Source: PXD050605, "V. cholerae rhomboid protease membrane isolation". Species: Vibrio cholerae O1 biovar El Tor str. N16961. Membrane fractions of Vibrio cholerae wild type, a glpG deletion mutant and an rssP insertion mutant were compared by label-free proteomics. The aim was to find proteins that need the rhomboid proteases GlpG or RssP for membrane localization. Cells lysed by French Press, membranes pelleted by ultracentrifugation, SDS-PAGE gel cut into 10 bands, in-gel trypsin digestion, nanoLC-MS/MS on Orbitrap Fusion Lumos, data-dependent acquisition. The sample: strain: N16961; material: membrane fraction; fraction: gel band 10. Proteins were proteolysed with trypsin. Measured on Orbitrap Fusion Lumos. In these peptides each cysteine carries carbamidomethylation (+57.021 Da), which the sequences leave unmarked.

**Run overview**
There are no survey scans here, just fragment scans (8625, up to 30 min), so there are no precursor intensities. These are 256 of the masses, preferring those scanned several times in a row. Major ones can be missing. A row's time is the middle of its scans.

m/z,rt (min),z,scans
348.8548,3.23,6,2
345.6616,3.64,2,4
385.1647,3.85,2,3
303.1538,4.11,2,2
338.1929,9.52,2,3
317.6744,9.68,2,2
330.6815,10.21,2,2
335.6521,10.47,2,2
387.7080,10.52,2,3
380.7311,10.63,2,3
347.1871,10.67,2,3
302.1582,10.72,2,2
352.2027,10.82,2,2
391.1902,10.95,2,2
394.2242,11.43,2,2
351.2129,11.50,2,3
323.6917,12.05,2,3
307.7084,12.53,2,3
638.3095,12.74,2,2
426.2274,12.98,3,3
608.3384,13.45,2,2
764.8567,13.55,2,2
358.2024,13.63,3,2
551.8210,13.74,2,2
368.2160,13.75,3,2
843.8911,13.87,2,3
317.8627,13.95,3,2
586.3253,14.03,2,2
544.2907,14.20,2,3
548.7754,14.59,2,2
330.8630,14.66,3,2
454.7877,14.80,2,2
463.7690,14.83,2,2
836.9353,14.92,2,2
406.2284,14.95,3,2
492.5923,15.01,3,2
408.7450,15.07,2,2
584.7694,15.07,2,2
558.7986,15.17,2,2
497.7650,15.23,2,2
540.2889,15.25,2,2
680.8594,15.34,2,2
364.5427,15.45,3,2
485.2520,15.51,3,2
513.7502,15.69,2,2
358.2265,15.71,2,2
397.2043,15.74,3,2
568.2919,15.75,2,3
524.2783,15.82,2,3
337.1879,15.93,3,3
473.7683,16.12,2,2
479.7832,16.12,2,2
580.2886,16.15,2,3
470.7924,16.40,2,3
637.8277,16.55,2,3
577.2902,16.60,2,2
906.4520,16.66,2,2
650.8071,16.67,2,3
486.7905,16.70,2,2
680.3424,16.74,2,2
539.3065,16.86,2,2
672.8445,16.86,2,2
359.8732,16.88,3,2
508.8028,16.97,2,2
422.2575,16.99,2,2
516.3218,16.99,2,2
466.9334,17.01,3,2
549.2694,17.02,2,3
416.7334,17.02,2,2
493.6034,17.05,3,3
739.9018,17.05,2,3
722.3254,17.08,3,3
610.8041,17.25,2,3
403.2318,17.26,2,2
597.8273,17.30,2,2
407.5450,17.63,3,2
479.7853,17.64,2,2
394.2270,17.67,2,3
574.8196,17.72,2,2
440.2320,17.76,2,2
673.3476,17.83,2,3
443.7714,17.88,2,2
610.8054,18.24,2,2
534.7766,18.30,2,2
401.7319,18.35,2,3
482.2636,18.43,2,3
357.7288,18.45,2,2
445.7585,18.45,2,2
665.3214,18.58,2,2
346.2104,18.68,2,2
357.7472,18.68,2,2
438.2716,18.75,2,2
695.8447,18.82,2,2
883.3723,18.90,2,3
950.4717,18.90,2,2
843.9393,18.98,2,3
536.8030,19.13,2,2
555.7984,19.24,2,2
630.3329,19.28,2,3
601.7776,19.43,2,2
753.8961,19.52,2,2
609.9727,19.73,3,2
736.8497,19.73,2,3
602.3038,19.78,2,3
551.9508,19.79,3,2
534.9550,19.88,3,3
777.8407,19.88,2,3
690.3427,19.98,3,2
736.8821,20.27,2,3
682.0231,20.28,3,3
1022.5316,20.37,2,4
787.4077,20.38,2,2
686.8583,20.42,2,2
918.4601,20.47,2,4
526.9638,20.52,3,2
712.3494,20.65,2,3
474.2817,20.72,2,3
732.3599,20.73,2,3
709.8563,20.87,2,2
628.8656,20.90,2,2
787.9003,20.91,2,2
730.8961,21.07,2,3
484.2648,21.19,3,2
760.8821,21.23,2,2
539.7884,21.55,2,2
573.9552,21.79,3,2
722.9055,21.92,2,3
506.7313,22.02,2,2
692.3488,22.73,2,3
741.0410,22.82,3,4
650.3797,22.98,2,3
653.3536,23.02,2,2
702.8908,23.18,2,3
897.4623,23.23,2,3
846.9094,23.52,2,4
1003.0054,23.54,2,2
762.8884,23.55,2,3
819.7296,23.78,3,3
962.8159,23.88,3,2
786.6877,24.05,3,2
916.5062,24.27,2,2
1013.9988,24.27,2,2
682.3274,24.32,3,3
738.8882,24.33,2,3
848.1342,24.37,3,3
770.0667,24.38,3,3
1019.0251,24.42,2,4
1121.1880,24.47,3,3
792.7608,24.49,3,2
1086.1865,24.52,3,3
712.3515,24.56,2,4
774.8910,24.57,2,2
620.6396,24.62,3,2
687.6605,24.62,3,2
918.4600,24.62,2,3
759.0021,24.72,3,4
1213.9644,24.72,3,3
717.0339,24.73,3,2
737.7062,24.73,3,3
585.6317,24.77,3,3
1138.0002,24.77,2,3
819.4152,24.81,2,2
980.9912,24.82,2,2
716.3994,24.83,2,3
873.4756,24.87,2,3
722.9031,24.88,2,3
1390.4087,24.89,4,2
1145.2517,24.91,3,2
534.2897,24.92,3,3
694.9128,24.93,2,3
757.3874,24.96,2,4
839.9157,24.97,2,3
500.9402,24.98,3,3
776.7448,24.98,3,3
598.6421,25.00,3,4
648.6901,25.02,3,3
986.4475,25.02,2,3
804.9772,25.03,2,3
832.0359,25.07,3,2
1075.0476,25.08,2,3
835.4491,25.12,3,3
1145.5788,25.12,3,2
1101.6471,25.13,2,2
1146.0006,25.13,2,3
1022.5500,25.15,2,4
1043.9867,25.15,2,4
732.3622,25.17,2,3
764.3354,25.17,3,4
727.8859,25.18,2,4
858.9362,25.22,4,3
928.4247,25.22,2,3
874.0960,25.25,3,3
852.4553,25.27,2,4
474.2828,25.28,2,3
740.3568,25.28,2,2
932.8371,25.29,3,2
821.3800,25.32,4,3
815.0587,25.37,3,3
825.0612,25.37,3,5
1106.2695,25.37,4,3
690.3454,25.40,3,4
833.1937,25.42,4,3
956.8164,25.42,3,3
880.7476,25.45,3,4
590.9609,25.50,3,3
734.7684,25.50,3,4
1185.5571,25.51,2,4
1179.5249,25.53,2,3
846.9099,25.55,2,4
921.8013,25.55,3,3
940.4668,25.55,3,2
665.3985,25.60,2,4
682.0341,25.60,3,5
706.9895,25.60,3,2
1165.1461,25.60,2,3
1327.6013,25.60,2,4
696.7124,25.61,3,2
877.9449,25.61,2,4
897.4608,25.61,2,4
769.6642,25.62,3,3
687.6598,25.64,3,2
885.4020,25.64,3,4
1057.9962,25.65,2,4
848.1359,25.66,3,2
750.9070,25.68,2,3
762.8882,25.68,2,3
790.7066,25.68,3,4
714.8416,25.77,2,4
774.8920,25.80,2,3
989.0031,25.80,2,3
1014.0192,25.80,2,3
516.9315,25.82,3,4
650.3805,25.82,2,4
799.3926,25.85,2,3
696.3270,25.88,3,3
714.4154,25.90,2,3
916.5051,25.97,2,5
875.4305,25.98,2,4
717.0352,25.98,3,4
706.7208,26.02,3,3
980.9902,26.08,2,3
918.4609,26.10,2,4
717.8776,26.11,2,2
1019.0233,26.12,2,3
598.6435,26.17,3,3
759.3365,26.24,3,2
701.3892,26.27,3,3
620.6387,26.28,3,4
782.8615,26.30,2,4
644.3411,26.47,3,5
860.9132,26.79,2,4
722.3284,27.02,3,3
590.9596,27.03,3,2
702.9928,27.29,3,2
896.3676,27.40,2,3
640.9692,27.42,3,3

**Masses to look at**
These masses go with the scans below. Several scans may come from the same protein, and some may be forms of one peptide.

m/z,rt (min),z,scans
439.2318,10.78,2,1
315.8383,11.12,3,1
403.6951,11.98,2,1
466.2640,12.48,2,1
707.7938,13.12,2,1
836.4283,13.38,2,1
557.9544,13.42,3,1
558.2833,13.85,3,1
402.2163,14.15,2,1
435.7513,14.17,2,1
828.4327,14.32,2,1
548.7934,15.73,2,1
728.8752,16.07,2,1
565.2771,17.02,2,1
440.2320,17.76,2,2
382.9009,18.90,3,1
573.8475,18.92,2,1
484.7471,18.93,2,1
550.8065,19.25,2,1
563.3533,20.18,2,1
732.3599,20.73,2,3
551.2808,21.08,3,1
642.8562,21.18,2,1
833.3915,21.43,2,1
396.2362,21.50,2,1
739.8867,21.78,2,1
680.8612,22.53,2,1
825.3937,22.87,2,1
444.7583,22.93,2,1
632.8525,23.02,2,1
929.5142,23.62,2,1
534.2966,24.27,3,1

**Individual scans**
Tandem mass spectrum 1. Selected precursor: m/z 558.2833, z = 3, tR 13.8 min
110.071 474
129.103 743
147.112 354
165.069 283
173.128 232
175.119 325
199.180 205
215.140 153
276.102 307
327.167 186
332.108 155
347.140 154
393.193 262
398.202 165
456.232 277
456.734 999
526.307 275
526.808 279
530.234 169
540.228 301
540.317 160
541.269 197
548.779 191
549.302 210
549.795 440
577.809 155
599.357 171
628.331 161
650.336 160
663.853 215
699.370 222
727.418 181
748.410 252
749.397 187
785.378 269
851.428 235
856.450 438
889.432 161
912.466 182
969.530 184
Ion assignments:
147.112	y1
599.357	y5
727.418	y6
856.450	y7
969.530	y8
549.302	y9++
577.809	y10++
628.331	y11++
663.853	y12++
699.370	y13++
276.102	b2
347.140	b3
129.103	y1-H2O
110.071	immonium H
Peptide call: M(ox)QAATGQLQ(deam)QTHTLK (90%) or M(ox)QAATGQLQQ(deam)THTLK (5%)
Protein: Large ribosomal subunit protein uL29 (rpmC, Q9KNZ2)

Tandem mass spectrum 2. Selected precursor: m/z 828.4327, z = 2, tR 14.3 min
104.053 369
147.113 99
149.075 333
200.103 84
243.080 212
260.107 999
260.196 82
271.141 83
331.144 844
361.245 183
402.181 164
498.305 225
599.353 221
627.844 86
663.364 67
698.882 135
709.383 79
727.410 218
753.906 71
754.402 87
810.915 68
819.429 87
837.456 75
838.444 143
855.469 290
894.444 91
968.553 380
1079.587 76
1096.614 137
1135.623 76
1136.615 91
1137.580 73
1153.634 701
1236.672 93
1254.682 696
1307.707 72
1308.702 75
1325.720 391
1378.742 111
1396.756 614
Against scan 1, this peptide measures about 16.98 Da lighter. Recurring here: that scan's y1, y5 and y6.
Ion assignments:
147.113	y1
260.196	y2
361.245	y3
498.305	y4
599.353	y5
727.410	y6
855.469	y7
968.553	y8
1096.614	y9
1153.634	y10
1254.682	y11
627.844	y11++
1325.720	y12
663.364	y12++
1396.756	y13
698.882	y13++
260.107	b2
331.144	b3
402.181	b4
837.456	y7-H2O
838.444	y7-NH3
1079.587	y9-NH3
1135.623	y10-H2O
1136.615	y10-NH3
1236.672	y11-H2O
1307.707	y12-H2O
1308.702	y12-NH3
1378.742	y13-H2O
753.906	y14-H2O++
754.402	y14-NH3++
243.080	b2-NH3
819.429	p-H2O++
200.103	internal QA
271.141	internal QAA
104.053	immonium M
Peptide call: MQAATGQLQQTHTLK (99%)
Protein: Large ribosomal subunit protein uL29 (rpmC, Q9KNZ2)

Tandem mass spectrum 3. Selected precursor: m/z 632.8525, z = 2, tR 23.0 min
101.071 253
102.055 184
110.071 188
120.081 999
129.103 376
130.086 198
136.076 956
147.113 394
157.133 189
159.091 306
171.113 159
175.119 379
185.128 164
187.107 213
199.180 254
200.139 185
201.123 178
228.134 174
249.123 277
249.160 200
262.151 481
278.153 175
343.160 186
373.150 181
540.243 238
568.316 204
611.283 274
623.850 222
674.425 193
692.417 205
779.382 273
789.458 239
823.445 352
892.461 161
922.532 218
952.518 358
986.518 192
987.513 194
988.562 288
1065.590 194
Ion assignments:
147.113	y1
278.153	y2
674.425	y6
789.458	y7
952.518	y8
1065.590	y9
129.103	y1-H2O
130.086	y1-NH3
101.071	a1
623.850	p-H2O++
136.076	immonium Y
Peptide call: QALYDGLLLMK (99%)
Protein: Transcriptional regulator, ROK family (VC_2007, Q9KQJ1)

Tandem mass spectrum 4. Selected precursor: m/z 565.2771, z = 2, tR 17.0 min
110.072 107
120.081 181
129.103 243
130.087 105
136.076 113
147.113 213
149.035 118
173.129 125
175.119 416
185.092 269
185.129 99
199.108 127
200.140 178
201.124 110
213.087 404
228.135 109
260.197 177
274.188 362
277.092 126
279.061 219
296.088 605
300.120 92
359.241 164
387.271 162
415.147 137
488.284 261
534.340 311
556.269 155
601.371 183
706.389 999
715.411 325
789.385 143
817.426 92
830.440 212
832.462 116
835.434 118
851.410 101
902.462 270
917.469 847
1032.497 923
Ion assignments: -
Peptide call: no peptide assigned

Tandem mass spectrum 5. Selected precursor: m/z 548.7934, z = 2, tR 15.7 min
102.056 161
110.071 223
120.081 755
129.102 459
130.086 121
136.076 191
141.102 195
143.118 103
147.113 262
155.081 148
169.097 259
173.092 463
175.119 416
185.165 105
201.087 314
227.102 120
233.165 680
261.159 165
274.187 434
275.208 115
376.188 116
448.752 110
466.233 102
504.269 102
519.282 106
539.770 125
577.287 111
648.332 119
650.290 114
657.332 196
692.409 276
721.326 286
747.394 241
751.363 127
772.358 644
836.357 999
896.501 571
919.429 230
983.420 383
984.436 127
Ion assignments:
147.113	y1
275.208	y2
692.409	y6
896.501	y8
448.752	y8++
201.087	b2
129.102	y1-H2O
130.086	y1-NH3
504.269	y9-H2O++
173.092	a2
102.056	immonium E
120.081	immonium F
Peptide call: AEGFFNGVKK (90%)
Protein: Chaperone protein DnaJ (dnaJ, O34242)
Probable second peptide in the scan: IFDAM(ox)NDVR, charge 2, m/z 548.76; its peaks: y1 175.119, b2 261.159, y2 274.187, b3 376.188, y5 650.290, y6 721.326, y7 836.357, y8 983.420

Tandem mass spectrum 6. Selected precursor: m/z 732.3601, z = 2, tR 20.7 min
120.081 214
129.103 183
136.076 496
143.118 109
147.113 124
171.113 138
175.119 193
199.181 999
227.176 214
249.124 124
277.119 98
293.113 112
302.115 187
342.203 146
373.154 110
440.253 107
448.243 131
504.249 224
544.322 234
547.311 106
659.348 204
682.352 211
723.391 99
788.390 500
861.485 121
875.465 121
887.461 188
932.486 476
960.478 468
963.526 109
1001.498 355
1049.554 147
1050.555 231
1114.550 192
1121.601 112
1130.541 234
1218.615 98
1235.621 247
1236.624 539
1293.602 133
Ion assignments:
175.119	y1
544.322	y5
659.348	y6
788.390	y7
887.461	y8
1001.498	y9
1130.541	y10
1293.602	y11
171.113	b2
143.118	a2
136.076	immonium Y
Peptide call: VAYENVEDALNAR (99%)
Protein: Adenosine deaminase (add, Q9KNI7)

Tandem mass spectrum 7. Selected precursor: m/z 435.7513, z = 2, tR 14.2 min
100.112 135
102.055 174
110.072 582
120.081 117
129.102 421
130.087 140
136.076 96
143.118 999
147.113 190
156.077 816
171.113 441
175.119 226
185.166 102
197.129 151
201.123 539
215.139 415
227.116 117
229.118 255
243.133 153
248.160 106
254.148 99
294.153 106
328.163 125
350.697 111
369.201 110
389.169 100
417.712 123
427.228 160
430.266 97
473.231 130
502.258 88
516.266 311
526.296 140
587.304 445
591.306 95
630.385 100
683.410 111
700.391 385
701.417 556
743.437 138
Ion assignments:
175.119	y1
369.201	y3
516.266	y4
587.304	y5
294.153	y5++
700.391	y6
350.697	y6++
171.113	b2
143.118	a2
110.072	immonium H
120.081	immonium F
Peptide call: AVIAFHGR (99%)
Protein: ADP-L-glycero-D-manno-heptose-6-epimerase (hldD, Q06963)

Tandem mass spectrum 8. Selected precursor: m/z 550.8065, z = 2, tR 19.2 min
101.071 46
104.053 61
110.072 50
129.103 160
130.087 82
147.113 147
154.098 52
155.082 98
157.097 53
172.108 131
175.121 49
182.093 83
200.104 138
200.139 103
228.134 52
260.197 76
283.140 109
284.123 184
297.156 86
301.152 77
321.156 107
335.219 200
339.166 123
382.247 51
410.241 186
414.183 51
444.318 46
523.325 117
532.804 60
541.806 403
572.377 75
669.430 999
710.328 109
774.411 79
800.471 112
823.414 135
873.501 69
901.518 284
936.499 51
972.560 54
Ion assignments:
147.113	y1
260.197	y2
444.318	y4
572.377	y6
669.430	y7
335.219	y7++
800.471	y8
901.518	y9
972.560	y10
200.104	b2
301.152	b3
129.103	y1-H2O
130.087	y1-NH3
182.093	b2-H2O
283.140	b3-H2O
284.123	b3-NH3
414.183	b4-H2O
710.328	b8-H2O
823.414	b9-H2O
936.499	b10-H2O
101.071	a1
172.108	a2
541.806	p-H2O++
155.082	internal PG
297.156	internal PGAA
410.241	internal PGAAL
523.325	internal PGAALI
104.053	immonium M
Peptide call: QATMPGAALIK (90%)
Protein: Transcriptional regulator, ROK family (VC_2007, Q9KQJ1)

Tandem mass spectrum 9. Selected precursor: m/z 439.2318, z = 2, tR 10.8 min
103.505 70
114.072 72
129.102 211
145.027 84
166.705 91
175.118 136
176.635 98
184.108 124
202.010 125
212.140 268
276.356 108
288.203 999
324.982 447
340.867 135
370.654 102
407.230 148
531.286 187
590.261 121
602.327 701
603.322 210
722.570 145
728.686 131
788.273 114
Ion assignments:
175.118	y1
288.203	y2
531.286	y4
602.327	y5
590.261	b5
212.140	b2-CH4SO
407.230	p-CH4SO++
Peptide call: M(ox)KAQDLR (98%)
Protein: Large ribosomal subunit protein uL29 (rpmC, Q9KNZ2)

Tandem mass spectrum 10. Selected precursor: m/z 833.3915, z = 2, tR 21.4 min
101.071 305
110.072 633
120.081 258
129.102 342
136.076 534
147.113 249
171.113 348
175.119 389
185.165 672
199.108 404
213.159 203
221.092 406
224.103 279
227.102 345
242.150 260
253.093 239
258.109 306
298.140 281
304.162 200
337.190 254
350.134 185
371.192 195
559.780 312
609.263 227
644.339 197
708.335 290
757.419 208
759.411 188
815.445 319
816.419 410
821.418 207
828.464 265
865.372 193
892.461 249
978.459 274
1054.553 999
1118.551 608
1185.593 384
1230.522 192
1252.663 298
Ion assignments:
175.119	y1
609.263	y5
708.335	y6
821.418	y7
892.461	y8
1118.551	y10
559.780	y10++
221.092	b2
350.134	b3
644.339	y6-CH4SO
757.419	y7-CH4SO
1054.553	y10-CH4SO
298.140	internal PEA
136.076	immonium Y
Peptide call: YGEPTPEALVESAM(ox)R (99%)
Protein: 4-hydroxy-3-methylbut-2-en-1-yl diphosphate synthase (flavodoxin) (ispG, Q9KTX1)

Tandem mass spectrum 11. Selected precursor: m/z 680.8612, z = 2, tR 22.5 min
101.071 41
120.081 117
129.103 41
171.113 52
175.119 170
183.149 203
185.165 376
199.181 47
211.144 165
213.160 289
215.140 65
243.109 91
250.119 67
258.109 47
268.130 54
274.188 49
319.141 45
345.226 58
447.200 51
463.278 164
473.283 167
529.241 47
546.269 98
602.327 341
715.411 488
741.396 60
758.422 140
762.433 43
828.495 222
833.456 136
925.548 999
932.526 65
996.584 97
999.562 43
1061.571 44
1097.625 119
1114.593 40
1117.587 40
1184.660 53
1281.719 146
Ion assignments:
175.119	y1
833.456	y7
932.526	y8
1061.571	y9
171.113	b2
Peptide call: VAEEVAELIMTR (90%)
Protein: 7,8-dihydroneopterin aldolase (VC_0524, Q9KUJ6)
Probable second peptide in the scan: LVVGFNQPSTAPLIEQAVR, charge 3, m/z 680.38; its peaks: b2 213.160, y2 274.188, y3 345.226, y4 473.283, y5 602.327, y6 715.411, b7 758.422, y7 828.495, y8 925.548, y9 996.584, b11 1114.593, y11 1184.660, y12 1281.719

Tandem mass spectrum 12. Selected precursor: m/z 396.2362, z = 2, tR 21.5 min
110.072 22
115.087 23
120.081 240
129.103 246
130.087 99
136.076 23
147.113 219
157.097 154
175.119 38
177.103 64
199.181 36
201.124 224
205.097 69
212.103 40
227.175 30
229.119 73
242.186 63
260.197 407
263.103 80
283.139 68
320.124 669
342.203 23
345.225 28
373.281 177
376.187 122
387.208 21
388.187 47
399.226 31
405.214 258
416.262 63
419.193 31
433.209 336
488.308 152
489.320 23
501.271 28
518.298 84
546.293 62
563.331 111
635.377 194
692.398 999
Ion assignments:
147.113	y1
260.197	y2
373.281	y3
488.308	y4
635.377	y5
692.398	y6
157.097	b2
419.193	b4
130.087	y1-NH3
242.186	y2-H2O
129.103	a2
177.103	internal GF-CO
199.181	internal IL-CO
205.097	internal GF
227.175	internal IL
263.103	internal FD
320.124	internal GFD
342.203	internal DIL
433.209	internal GFDI
120.081	immonium F
Peptide call: VGFDILK (99%)
Protein: 4-hydroxy-3-methylbut-2-en-1-yl diphosphate synthase (flavodoxin) (ispG, Q9KTX1)
Probable second peptide in the scan: DLFAGIR, charge 2, m/z 396.22; its peaks: y1 175.119, b2 229.119, y3 345.225, b3 376.187, y4 416.262, y5 563.331

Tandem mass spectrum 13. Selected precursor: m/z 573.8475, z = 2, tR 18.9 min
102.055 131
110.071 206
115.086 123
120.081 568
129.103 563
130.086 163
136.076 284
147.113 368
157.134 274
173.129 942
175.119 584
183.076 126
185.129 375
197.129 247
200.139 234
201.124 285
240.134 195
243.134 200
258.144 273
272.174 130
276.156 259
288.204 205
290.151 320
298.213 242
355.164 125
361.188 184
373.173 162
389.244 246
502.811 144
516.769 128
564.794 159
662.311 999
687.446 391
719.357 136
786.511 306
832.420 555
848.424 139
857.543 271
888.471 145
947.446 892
Ion assignments:
147.113	y1
687.446	y6
786.511	y7
857.543	y8
502.811	y9++
290.151	b3
361.188	b4
129.103	y1-H2O
130.086	y1-NH3
200.139	y2-H2O
201.124	y2-NH3
115.086	a2
102.055	immonium E
120.081	immonium F
Peptide call: AAFAVLVEKAK (99%)
Protein: Large ribosomal subunit protein bL20 (rplT, P0A479)

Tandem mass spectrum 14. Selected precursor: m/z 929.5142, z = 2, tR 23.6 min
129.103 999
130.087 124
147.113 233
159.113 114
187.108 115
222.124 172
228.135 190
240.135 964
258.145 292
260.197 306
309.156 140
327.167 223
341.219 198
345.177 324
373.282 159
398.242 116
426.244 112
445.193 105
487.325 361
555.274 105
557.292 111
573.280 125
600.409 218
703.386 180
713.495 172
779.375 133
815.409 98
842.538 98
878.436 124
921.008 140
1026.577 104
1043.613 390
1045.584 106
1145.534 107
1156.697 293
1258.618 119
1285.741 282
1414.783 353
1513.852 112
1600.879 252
Ion assignments:
147.113	y1
260.197	y2
373.282	y3
487.325	y4
600.409	y5
713.495	y6
842.538	y7
1043.613	y9
1156.697	y10
1285.741	y11
1414.783	y12
1513.852	y13
1600.879	y14
258.145	b2
345.177	b3
815.409	b7
1145.534	b10
1258.618	b11
129.103	y1-H2O
130.087	y1-NH3
1026.577	y9-NH3
240.135	b2-H2O
327.167	b3-H2O
555.274	b5-H2O
921.008	p-NH3++
159.113	internal SV-CO
187.108	internal SV
228.135	internal LN
341.219	internal LLN
445.193	internal SVEE
Peptide call: EKSVEELNSELLNLLK (99%)
Protein: Large ribosomal subunit protein uL29 (rpmC, Q9KNZ2)

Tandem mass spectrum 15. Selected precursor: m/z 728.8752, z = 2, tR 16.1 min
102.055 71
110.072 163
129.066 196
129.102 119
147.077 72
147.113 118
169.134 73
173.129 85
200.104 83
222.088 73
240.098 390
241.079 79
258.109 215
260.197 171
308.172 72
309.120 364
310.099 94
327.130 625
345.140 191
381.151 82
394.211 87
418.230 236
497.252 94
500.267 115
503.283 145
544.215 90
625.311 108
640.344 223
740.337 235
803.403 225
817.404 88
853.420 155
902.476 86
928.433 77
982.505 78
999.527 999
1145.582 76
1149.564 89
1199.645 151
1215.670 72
Ion assignments:
147.113	y1
260.197	y2
503.283	y4
640.344	y5
803.403	y6
902.476	y7
999.527	y8
500.267	y8++
1199.645	y10
258.109	b2
345.140	b3
817.404	b7
129.102	y1-H2O
982.505	y8-NH3
240.098	b2-H2O
241.079	b2-NH3
327.130	b3-H2O
102.055	a1
381.151	internal HQD
497.252	internal PVYH
544.215	internal YHQD
625.311	internal PVYHQ
740.337	internal PVYHQD
110.072	immonium H
Peptide call: EQSLPVYHQDLK (99%)
Protein: Transcriptional regulator, ROK family (VC_2007, Q9KQJ1)

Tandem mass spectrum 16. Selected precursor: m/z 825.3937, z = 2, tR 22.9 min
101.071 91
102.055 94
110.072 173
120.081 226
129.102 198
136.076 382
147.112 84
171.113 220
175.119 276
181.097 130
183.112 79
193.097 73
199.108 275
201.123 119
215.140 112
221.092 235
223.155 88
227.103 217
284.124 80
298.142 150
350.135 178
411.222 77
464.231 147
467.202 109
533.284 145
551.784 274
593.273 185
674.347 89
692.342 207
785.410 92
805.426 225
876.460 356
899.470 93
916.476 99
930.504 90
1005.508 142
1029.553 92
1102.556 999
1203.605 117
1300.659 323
Relative to scan 10, this peptide measures about 16.00 Da lighter. Shared peaks include scan 10's b2, b3 and y1. Moved by the same mass: that scan's y5 to 593.273, y6 to 692.342, y7 to 805.426, y8 to 876.460, y10 to 1102.556.
Ion assignments:
175.119	y1
464.231	y4
593.273	y5
692.342	y6
805.426	y7
876.460	y8
1005.508	y9
1102.556	y10
551.784	y10++
1203.605	y11
1300.659	y12
221.092	b2
350.135	b3
193.097	a2
171.113	internal PT-CO
181.097	internal PT-H2O
199.108	internal PT
227.103	internal EP
284.124	internal GEP
298.142	internal PEA
411.222	internal PEAL
102.055	immonium E
136.076	immonium Y
Peptide call: YGEPTPEALVESAMR (99%)
Protein: 4-hydroxy-3-methylbut-2-en-1-yl diphosphate synthase (flavodoxin) (ispG, Q9KTX1)

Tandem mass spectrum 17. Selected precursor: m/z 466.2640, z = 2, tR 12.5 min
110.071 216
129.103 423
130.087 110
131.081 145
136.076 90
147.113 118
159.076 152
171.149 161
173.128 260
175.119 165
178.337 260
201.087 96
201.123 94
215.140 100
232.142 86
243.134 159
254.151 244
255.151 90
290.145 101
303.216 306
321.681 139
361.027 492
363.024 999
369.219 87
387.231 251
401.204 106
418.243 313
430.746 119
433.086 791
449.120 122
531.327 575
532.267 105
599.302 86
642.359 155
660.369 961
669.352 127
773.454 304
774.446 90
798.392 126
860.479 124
Ion assignments:
147.113	y1
303.216	y2
418.243	y3
531.327	y4
660.369	y5
773.454	y6
387.231	y6++
860.479	y7
430.746	y7++
159.076	b2
401.204	b4
129.103	y1-H2O
130.087	y1-NH3
642.359	y5-H2O
321.681	y5-H2O++
254.151	b3-H2O
131.081	a2
173.128	internal SI-CO
201.123	internal SI
215.140	internal IE-CO
243.134	internal IE
Peptide call: ASIEIDRK (99%)
Protein: Large ribosomal subunit protein bL20 (rplT, P0A479)

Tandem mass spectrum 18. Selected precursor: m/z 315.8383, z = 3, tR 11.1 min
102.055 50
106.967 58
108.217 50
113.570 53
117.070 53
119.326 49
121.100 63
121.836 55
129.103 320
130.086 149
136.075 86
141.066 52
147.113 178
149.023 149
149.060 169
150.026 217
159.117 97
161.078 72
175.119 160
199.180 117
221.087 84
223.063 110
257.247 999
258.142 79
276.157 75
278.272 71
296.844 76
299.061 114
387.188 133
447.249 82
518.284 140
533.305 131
Ion assignments: -
Peptide call: unidentified

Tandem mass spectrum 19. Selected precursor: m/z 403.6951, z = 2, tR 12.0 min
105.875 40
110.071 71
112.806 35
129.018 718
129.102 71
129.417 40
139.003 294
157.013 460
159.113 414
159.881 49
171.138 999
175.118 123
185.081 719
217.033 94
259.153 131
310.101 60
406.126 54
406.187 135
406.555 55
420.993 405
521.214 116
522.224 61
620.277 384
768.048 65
Ion assignments:
175.118	y1
406.187	y3
521.214	y4
620.277	y5
159.113	a2
Peptide call: SVVDCAR (98%)
Protein: 4-hydroxy-3-methylbut-2-en-1-yl diphosphate synthase (flavodoxin) (ispG, Q9KTX1)

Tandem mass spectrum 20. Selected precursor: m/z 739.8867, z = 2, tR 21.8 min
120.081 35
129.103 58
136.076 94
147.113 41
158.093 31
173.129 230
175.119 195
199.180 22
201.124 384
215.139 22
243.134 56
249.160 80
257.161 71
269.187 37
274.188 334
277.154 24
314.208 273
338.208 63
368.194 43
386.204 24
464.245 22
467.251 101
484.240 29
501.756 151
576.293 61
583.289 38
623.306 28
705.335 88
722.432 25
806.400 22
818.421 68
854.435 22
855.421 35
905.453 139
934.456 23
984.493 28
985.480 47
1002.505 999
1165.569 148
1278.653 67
Ion assignments:
175.119	y1
576.293	y4
705.335	y5
818.421	y6
905.453	y7
1002.505	y8
501.756	y8++
1165.569	y9
583.289	y9++
1278.653	y10
201.124	b2
314.208	b3
158.093	y1-NH3
984.493	y8-H2O
985.480	y8-NH3
173.129	a2
215.139	internal IE-CO
243.134	internal IE
249.160	internal LY-CO
277.154	internal LY
136.076	immonium Y
Peptide call: SILYPSIEQCIR (99%)
Protein: Transcriptional regulator, ROK family (VC_2007, Q9KQJ1)

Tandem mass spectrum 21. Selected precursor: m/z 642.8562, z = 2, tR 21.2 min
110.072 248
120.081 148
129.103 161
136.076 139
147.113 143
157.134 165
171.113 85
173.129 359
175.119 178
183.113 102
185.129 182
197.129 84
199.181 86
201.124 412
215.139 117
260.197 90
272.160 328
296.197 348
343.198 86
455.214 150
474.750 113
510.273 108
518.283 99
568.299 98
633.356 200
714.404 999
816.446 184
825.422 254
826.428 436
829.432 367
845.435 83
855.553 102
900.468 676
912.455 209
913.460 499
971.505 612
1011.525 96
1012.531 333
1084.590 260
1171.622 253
Ion assignments:
147.113	y1
260.197	y2
518.283	y4
714.404	y6
829.432	y7
900.468	y8
971.505	y9
1084.590	y10
1171.622	y11
201.124	b2
129.103	y1-H2O
183.113	b2-H2O
296.197	b3-H2O
173.129	a2
157.134	internal LA-CO
185.129	internal LA
197.129	internal PV
272.160	internal SLA
343.198	internal SLAA
455.214	internal PVEE
568.299	internal PVEEI
Peptide call: ISLAADPVEEIK (99%)
Protein: 4-hydroxy-3-methylbut-2-en-1-yl diphosphate synthase (flavodoxin) (ispG, Q9KTX1)

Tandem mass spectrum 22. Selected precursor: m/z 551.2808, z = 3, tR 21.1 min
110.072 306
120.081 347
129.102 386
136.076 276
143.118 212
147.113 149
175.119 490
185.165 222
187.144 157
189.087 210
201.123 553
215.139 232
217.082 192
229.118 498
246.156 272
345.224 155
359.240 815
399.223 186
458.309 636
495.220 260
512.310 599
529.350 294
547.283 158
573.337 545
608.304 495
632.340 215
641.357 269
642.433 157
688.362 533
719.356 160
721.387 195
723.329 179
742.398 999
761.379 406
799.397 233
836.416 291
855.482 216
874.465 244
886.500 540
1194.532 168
Ion assignments:
175.119	y1
246.156	y2
359.240	y3
458.309	y4
573.337	y5
688.362	y6
229.118	b2
608.304	b5
721.387	b6
836.416	b7
1194.532	b10
799.397	y7-NH3
201.123	a2
399.223	internal DVLA
495.220	internal DIHE
110.072	immonium H
Peptide call: IDIHEIDQDDVLAR (99%)
Protein: Transcriptional regulator, ROK family (VC_2007, Q9KQJ1)

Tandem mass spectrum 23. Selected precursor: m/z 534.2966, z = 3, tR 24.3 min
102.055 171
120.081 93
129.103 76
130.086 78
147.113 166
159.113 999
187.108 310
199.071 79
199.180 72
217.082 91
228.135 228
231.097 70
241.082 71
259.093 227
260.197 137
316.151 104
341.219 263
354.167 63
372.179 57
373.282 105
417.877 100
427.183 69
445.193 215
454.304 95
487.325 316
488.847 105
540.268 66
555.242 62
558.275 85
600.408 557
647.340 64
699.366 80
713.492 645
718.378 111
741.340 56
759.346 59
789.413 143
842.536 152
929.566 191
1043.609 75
Compared with scan 14, the neutral mass is about 257.15 Da lighter. Recurring here: that scan's y1, y2, y3, y4, y5, y6, y7 and y9. Moved by the same mass: scan 14's b7 to 558.275 (b5 here).
Ion assignments:
147.113	y1
260.197	y2
373.282	y3
487.325	y4
600.408	y5
713.492	y6
842.536	y7
929.566	y8
1043.609	y9
187.108	b2
316.151	b3
445.193	b4
558.275	b5
759.346	b7
129.103	y1-H2O
130.086	y1-NH3
427.183	b4-H2O
540.268	b5-H2O
741.340	b7-H2O
159.113	a2
199.071	internal SE-H2O
217.082	internal SE
228.135	internal LN
231.097	internal EE-CO
241.082	internal EE-H2O
259.093	internal EE
341.219	internal LLN
354.167	internal EEL-H2O
372.179	internal EEL
454.304	internal LLNL
102.055	immonium E
Peptide call: SVEELNSELLNLLK (99%)
Protein: Large ribosomal subunit protein uL29 (rpmC, Q9KNZ2)
Probable second peptide in the scan: TQLVEQIAANADISK, charge 3, m/z 534.29; its peaks: y6 647.340, b6 699.366, y7 718.378, y8 789.413

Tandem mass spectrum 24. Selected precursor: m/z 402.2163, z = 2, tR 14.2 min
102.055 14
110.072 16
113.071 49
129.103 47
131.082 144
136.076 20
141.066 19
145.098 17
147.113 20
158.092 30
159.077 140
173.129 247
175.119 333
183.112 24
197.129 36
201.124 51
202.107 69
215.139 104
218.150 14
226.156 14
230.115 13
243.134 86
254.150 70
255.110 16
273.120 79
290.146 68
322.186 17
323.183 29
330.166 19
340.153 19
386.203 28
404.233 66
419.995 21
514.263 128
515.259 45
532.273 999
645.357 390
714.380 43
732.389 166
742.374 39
Against scan 17, the neutral mass is about 128.10 Da lighter. Shared peaks include scan 17's b2. Shifted by that mass, divided by the ion's charge: scan 17's y2 to 175.119 (y1 here), y3 to 290.146 (y2 here), y5 to 532.273 (y4 here), y6 to 645.357 (y5 here), y6++ to 323.183 (y5++ here).
Ion assignments:
175.119	y1
290.146	y2
532.273	y4
645.357	y5
323.183	y5++
732.389	y6
159.077	b2
158.092	y1-NH3
273.120	y2-NH3
386.203	y3-NH3
514.263	y4-H2O
714.380	y6-H2O
141.066	b2-H2O
254.150	b3-H2O
131.082	a2
173.129	internal SI-CO
183.112	internal SI-H2O
201.124	internal SI
215.139	internal IE-CO
243.134	internal IE
330.166	internal SIE
102.055	immonium E
Peptide call: ASIEIDR (99%)
Protein: Large ribosomal subunit protein bL20 (rplT, P0A479)

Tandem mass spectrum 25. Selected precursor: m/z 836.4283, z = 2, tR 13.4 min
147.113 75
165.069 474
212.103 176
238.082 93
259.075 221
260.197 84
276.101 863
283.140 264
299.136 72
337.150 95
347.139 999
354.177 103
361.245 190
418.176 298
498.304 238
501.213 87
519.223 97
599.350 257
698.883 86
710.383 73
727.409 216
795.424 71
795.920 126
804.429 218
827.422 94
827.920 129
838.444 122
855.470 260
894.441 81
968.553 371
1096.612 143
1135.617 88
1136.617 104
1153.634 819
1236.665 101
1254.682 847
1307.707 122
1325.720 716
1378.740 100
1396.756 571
Against scan 1, this peptide measures about 0.99 Da lighter. The peaks in common include scan 1's b2, b3, y1, y5 and y6. Moved by the same mass, divided by the ion's charge: that scan's y7 to 855.470, y8 to 968.553, y13++ to 698.883.
Ion assignments:
147.113	y1
260.197	y2
361.245	y3
498.304	y4
599.350	y5
727.409	y6
855.470	y7
968.553	y8
1096.612	y9
1153.634	y10
1254.682	y11
1325.720	y12
1396.756	y13
698.883	y13++
276.101	b2
347.139	b3
418.176	b4
519.223	b5
710.383	y6-NH3
838.444	y7-NH3
1135.617	y10-H2O
1136.617	y10-NH3
1236.665	y11-H2O
1307.707	y12-H2O
1378.740	y13-H2O
212.103	b2-CH4SO
259.075	b2-NH3
283.140	b3-CH4SO
354.177	b4-CH4SO
501.213	b5-H2O
804.429	p-CH4SO++
827.422	p-H2O++
827.920	p-NH3++
Peptide call: M(ox)QAATGQLQQTHTLK (99%)
Protein: Large ribosomal subunit protein uL29 (rpmC, Q9KNZ2)

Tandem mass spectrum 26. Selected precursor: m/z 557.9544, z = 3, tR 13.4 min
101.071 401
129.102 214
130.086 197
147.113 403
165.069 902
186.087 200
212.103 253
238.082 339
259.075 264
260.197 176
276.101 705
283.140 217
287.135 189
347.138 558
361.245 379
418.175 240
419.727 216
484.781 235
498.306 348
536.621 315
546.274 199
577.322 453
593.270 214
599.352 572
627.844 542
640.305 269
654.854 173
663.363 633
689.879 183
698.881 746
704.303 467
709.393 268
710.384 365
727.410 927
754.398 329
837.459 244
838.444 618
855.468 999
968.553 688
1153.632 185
The same neutral mass as scan 25, at another charge and at about the same time. The peaks in common include that scan's y3, y4, y5, y6, y7, y8, y10 and y13++.
Ion assignments:
147.113	y1
260.197	y2
361.245	y3
498.306	y4
599.352	y5
727.410	y6
855.468	y7
968.553	y8
484.781	y8++
1153.632	y10
577.322	y10++
627.844	y11++
663.363	y12++
698.881	y13++
276.101	b2
347.138	b3
418.175	b4
704.303	b7
129.102	y1-H2O
130.086	y1-NH3
709.393	y6-H2O
710.384	y6-NH3
837.459	y7-H2O
838.444	y7-NH3
419.727	y7-NH3++
654.854	y12-NH3++
689.879	y13-H2O++
754.398	y14-NH3++
212.103	b2-CH4SO
259.075	b2-NH3
283.140	b3-CH4SO
640.305	b7-CH4SO
536.621	p-CH4SO+++
186.087	internal GQ
287.135	internal TGQ
101.071	immonium Q
Peptide call: M(ox)QAATGQLQQTHTLK (99%)
Protein: Large ribosomal subunit protein uL29 (rpmC, Q9KNZ2)

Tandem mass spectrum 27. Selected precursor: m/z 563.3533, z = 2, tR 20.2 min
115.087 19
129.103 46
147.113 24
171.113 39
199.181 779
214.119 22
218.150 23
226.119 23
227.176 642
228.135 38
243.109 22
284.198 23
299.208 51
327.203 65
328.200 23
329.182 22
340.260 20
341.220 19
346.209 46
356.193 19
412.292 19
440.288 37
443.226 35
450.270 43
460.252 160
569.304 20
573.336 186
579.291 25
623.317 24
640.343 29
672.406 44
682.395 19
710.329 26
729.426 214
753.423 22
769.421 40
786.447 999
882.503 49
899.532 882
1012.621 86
Ion assignments:
147.113	y1
218.150	y2
346.209	y3
460.252	y4
573.336	y5
672.406	y6
729.426	y7
786.447	y8
899.532	y9
450.270	y9++
1012.621	y10
227.176	b2
340.260	b3
129.103	y1-H2O
328.200	y3-H2O
329.182	y3-NH3
443.226	y4-NH3
769.421	y8-NH3
882.503	y9-NH3
199.181	a2
171.113	internal IG
214.119	internal GGV
228.135	internal IN
243.109	internal NQ
284.198	internal LIG
327.203	internal VIN
341.220	internal LIGG
356.193	internal INQ
Peptide call: ILIGGVINQAK (99%)
Protein: Transcriptional regulator, ROK family (VC_2007, Q9KQJ1)

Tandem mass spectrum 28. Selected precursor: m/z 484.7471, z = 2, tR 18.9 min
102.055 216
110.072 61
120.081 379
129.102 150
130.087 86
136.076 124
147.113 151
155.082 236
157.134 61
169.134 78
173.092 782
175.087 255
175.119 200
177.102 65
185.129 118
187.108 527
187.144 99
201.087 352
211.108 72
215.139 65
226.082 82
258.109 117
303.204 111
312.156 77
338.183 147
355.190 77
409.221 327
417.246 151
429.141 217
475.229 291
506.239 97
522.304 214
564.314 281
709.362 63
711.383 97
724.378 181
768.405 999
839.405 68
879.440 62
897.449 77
Against scan 5, the neutral mass is about 128.09 Da lighter. The peaks in common include that scan's b2 and y1. Shifted by that mass: scan 5's y6 to 564.314 (y5 here), y8 to 768.405 (y7 here).
Ion assignments:
147.113	y1
303.204	y3
417.246	y4
564.314	y5
711.383	y6
768.405	y7
897.449	y8
201.087	b2
258.109	b3
129.102	y1-H2O
130.087	y1-NH3
879.440	y8-H2O
173.092	a2
102.055	immonium E
120.081	immonium F
Peptide call: AEGFFNGVK (99%)
Protein: Chaperone protein DnaJ (dnaJ, O34242)

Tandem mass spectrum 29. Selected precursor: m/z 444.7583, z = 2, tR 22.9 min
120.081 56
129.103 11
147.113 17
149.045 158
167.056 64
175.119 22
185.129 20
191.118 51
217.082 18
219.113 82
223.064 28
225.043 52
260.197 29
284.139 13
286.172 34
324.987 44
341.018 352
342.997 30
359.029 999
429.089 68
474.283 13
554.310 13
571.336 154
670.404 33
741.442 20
Ion assignments:
175.119	y1
474.283	y3
571.336	y4
286.172	y4++
670.404	y5
741.442	y6
219.113	b2
554.310	y4-NH3
191.118	a2
120.081	immonium F
Peptide call: FAVPWLR (50%) or FAVPWIR (50%)
Protein: 7,8-dihydroneopterin aldolase (VC_0524, Q9KUJ6)

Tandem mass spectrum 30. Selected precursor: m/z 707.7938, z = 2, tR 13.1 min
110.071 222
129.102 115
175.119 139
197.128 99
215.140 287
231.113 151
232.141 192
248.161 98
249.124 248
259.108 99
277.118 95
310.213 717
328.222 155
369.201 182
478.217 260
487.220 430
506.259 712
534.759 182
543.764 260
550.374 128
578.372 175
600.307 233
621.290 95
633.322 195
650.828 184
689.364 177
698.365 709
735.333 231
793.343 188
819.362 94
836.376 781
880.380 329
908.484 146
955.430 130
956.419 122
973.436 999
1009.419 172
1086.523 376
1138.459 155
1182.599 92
Ion assignments:
248.161	y2
633.322	y7
793.343	y8
880.380	y9
1009.419	y10
1138.459	y11
277.118	b2
129.102	y1-H2O
259.108	b2-H2O
249.124	a2
Peptide call: EFEESCGGEAATK (99%)
Protein: Chaperone protein DnaJ (dnaJ, O34242)
Probable second peptide in the scan: LTILHTNDHHGR, charge 2, m/z 707.37; its peaks: y1 175.119, b2 215.140, y2 232.141, b3 328.222, y4 506.259, y7 836.376, b8 908.484, y8 973.436, b10 1182.599

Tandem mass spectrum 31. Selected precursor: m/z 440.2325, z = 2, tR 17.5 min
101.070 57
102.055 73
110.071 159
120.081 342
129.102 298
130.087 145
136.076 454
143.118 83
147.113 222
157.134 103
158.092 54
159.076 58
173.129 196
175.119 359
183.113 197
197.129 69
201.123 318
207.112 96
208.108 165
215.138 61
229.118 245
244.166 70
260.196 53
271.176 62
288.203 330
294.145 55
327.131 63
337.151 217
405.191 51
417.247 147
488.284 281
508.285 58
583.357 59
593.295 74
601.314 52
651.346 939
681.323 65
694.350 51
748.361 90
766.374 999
Ion assignments:
175.119	y1
288.203	y2
417.247	y3
488.284	y4
651.346	y5
766.374	y6
229.118	b2
158.092	y1-NH3
271.176	y2-NH3
748.361	y6-H2O
201.123	a2
102.055	immonium E
136.076	immonium Y
Peptide call: IDYAELR (99%)
Protein: Adenosine deaminase (add, Q9KNI7)

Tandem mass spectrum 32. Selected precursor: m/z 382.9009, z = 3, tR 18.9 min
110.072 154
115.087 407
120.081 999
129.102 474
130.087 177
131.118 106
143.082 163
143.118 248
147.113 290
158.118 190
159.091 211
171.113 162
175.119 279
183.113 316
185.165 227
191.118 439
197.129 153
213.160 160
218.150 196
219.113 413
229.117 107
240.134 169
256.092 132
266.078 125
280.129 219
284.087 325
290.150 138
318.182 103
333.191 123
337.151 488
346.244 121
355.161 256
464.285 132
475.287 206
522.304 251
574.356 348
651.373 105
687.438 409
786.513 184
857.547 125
Same neutral mass as scan 13, in a different charge state and at about the same time. The peaks in common include scan 13's b3, y1, y6, y7 and y8.
Ion assignments:
147.113	y1
218.150	y2
346.244	y3
475.287	y4
574.356	y5
687.438	y6
786.513	y7
857.547	y8
143.082	b2
290.150	b3
129.102	y1-H2O
130.087	y1-NH3
115.087	a2
318.182	internal FAV
120.081	immonium F
Peptide call: AAFAVLVEKAK (99%)
Protein: Large ribosomal subunit protein bL20 (rplT, P0A479)

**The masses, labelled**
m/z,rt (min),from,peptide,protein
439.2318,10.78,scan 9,M(ox)KAQDLR,rpmC
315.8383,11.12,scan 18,unknown,-
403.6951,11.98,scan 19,SVVDCAR,ispG
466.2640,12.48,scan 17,ASIEIDRK,rplT
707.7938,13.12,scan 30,EFEESCGGEAATK,dnaJ
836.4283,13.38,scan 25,M(ox)QAATGQLQQTHTLK,rpmC
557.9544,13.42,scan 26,M(ox)QAATGQLQQTHTLK,rpmC
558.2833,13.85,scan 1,M(ox)QAATGQLQ(deam)QTHTLK (site uncertain),rpmC
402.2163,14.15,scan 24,ASIEIDR,rplT
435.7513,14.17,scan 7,AVIAFHGR,hldD
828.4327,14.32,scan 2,MQAATGQLQQTHTLK,rpmC
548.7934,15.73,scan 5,AEGFFNGVKK,dnaJ
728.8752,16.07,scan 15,EQSLPVYHQDLK,"Transcriptional regulator, ROK family (Q9KQJ1)"
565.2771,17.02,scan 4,unknown,-
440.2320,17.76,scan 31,IDYAELR,add
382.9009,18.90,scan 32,AAFAVLVEKAK,rplT
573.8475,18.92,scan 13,AAFAVLVEKAK,rplT
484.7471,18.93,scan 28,AEGFFNGVK,dnaJ
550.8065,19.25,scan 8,QATMPGAALIK,"Transcriptional regulator, ROK family (Q9KQJ1)"
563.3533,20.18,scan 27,ILIGGVINQAK,"Transcriptional regulator, ROK family (Q9KQJ1)"
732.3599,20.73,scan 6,VAYENVEDALNAR,add
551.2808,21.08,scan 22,IDIHEIDQDDVLAR,"Transcriptional regulator, ROK family (Q9KQJ1)"
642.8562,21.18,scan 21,ISLAADPVEEIK,ispG
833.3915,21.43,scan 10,YGEPTPEALVESAM(ox)R,ispG
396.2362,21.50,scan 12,VGFDILK,ispG
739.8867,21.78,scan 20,SILYPSIEQCIR,"Transcriptional regulator, ROK family (Q9KQJ1)"
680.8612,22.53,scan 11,VAEEVAELIMTR,"7,8-dihydroneopterin aldolase (Q9KUJ6)"
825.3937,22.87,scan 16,YGEPTPEALVESAMR,ispG
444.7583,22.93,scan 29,FAVPWLR (I or L uncertain),"7,8-dihydroneopterin aldolase (Q9KUJ6)"
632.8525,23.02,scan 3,QALYDGLLLMK,"Transcriptional regulator, ROK family (Q9KQJ1)"
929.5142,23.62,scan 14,EKSVEELNSELLNLLK,rpmC
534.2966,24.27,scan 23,SVEELNSELLNLLK,rpmC

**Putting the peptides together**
- Scans 1, 2, 9, 14, 23, 25 and 26: 4 peptides of Large ribosomal subunit protein uL29 (rpmC, Q9KNZ2). These scans cover residues 1-23 and 30-44 of its 63 residues.
- Scans 3, 8, 15, 20, 22 and 27: 6 peptides of Transcriptional regulator, ROK family (VC_2007, Q9KQJ1). These scans cover residues 113-126, 337-371 and 380-401 of its 405 residues.
- Scans 5, 28 and 30: 3 peptides of Chaperone protein DnaJ (dnaJ, O34242). These scans cover residues 348-360 and 365-374 of its 381 residues.
- Scans 6 and 31: 2 peptides of Adenosine deaminase (add, Q9KNI7). These scans cover residues 79-98 of its 334 residues.
- Scans 10, 12, 16, 19 and 21: 4 peptides of 4-hydroxy-3-methylbut-2-en-1-yl diphosphate synthase (flavodoxin) (ispG, Q9KTX1). These scans cover residues 120-126, 149-163 and 238-256 of its 374 residues.
- Scans 11 and 29: 2 peptides of 7,8-dihydroneopterin aldolase (VC_0524, Q9KUJ6). These scans cover residues 87-105 of its 129 residues.
- Scans 13, 17, 24 and 32: 3 peptides of Large ribosomal subunit protein bL20 (rplT, P0A479). These scans cover residues 86-93 and 104-114 of its 117 residues.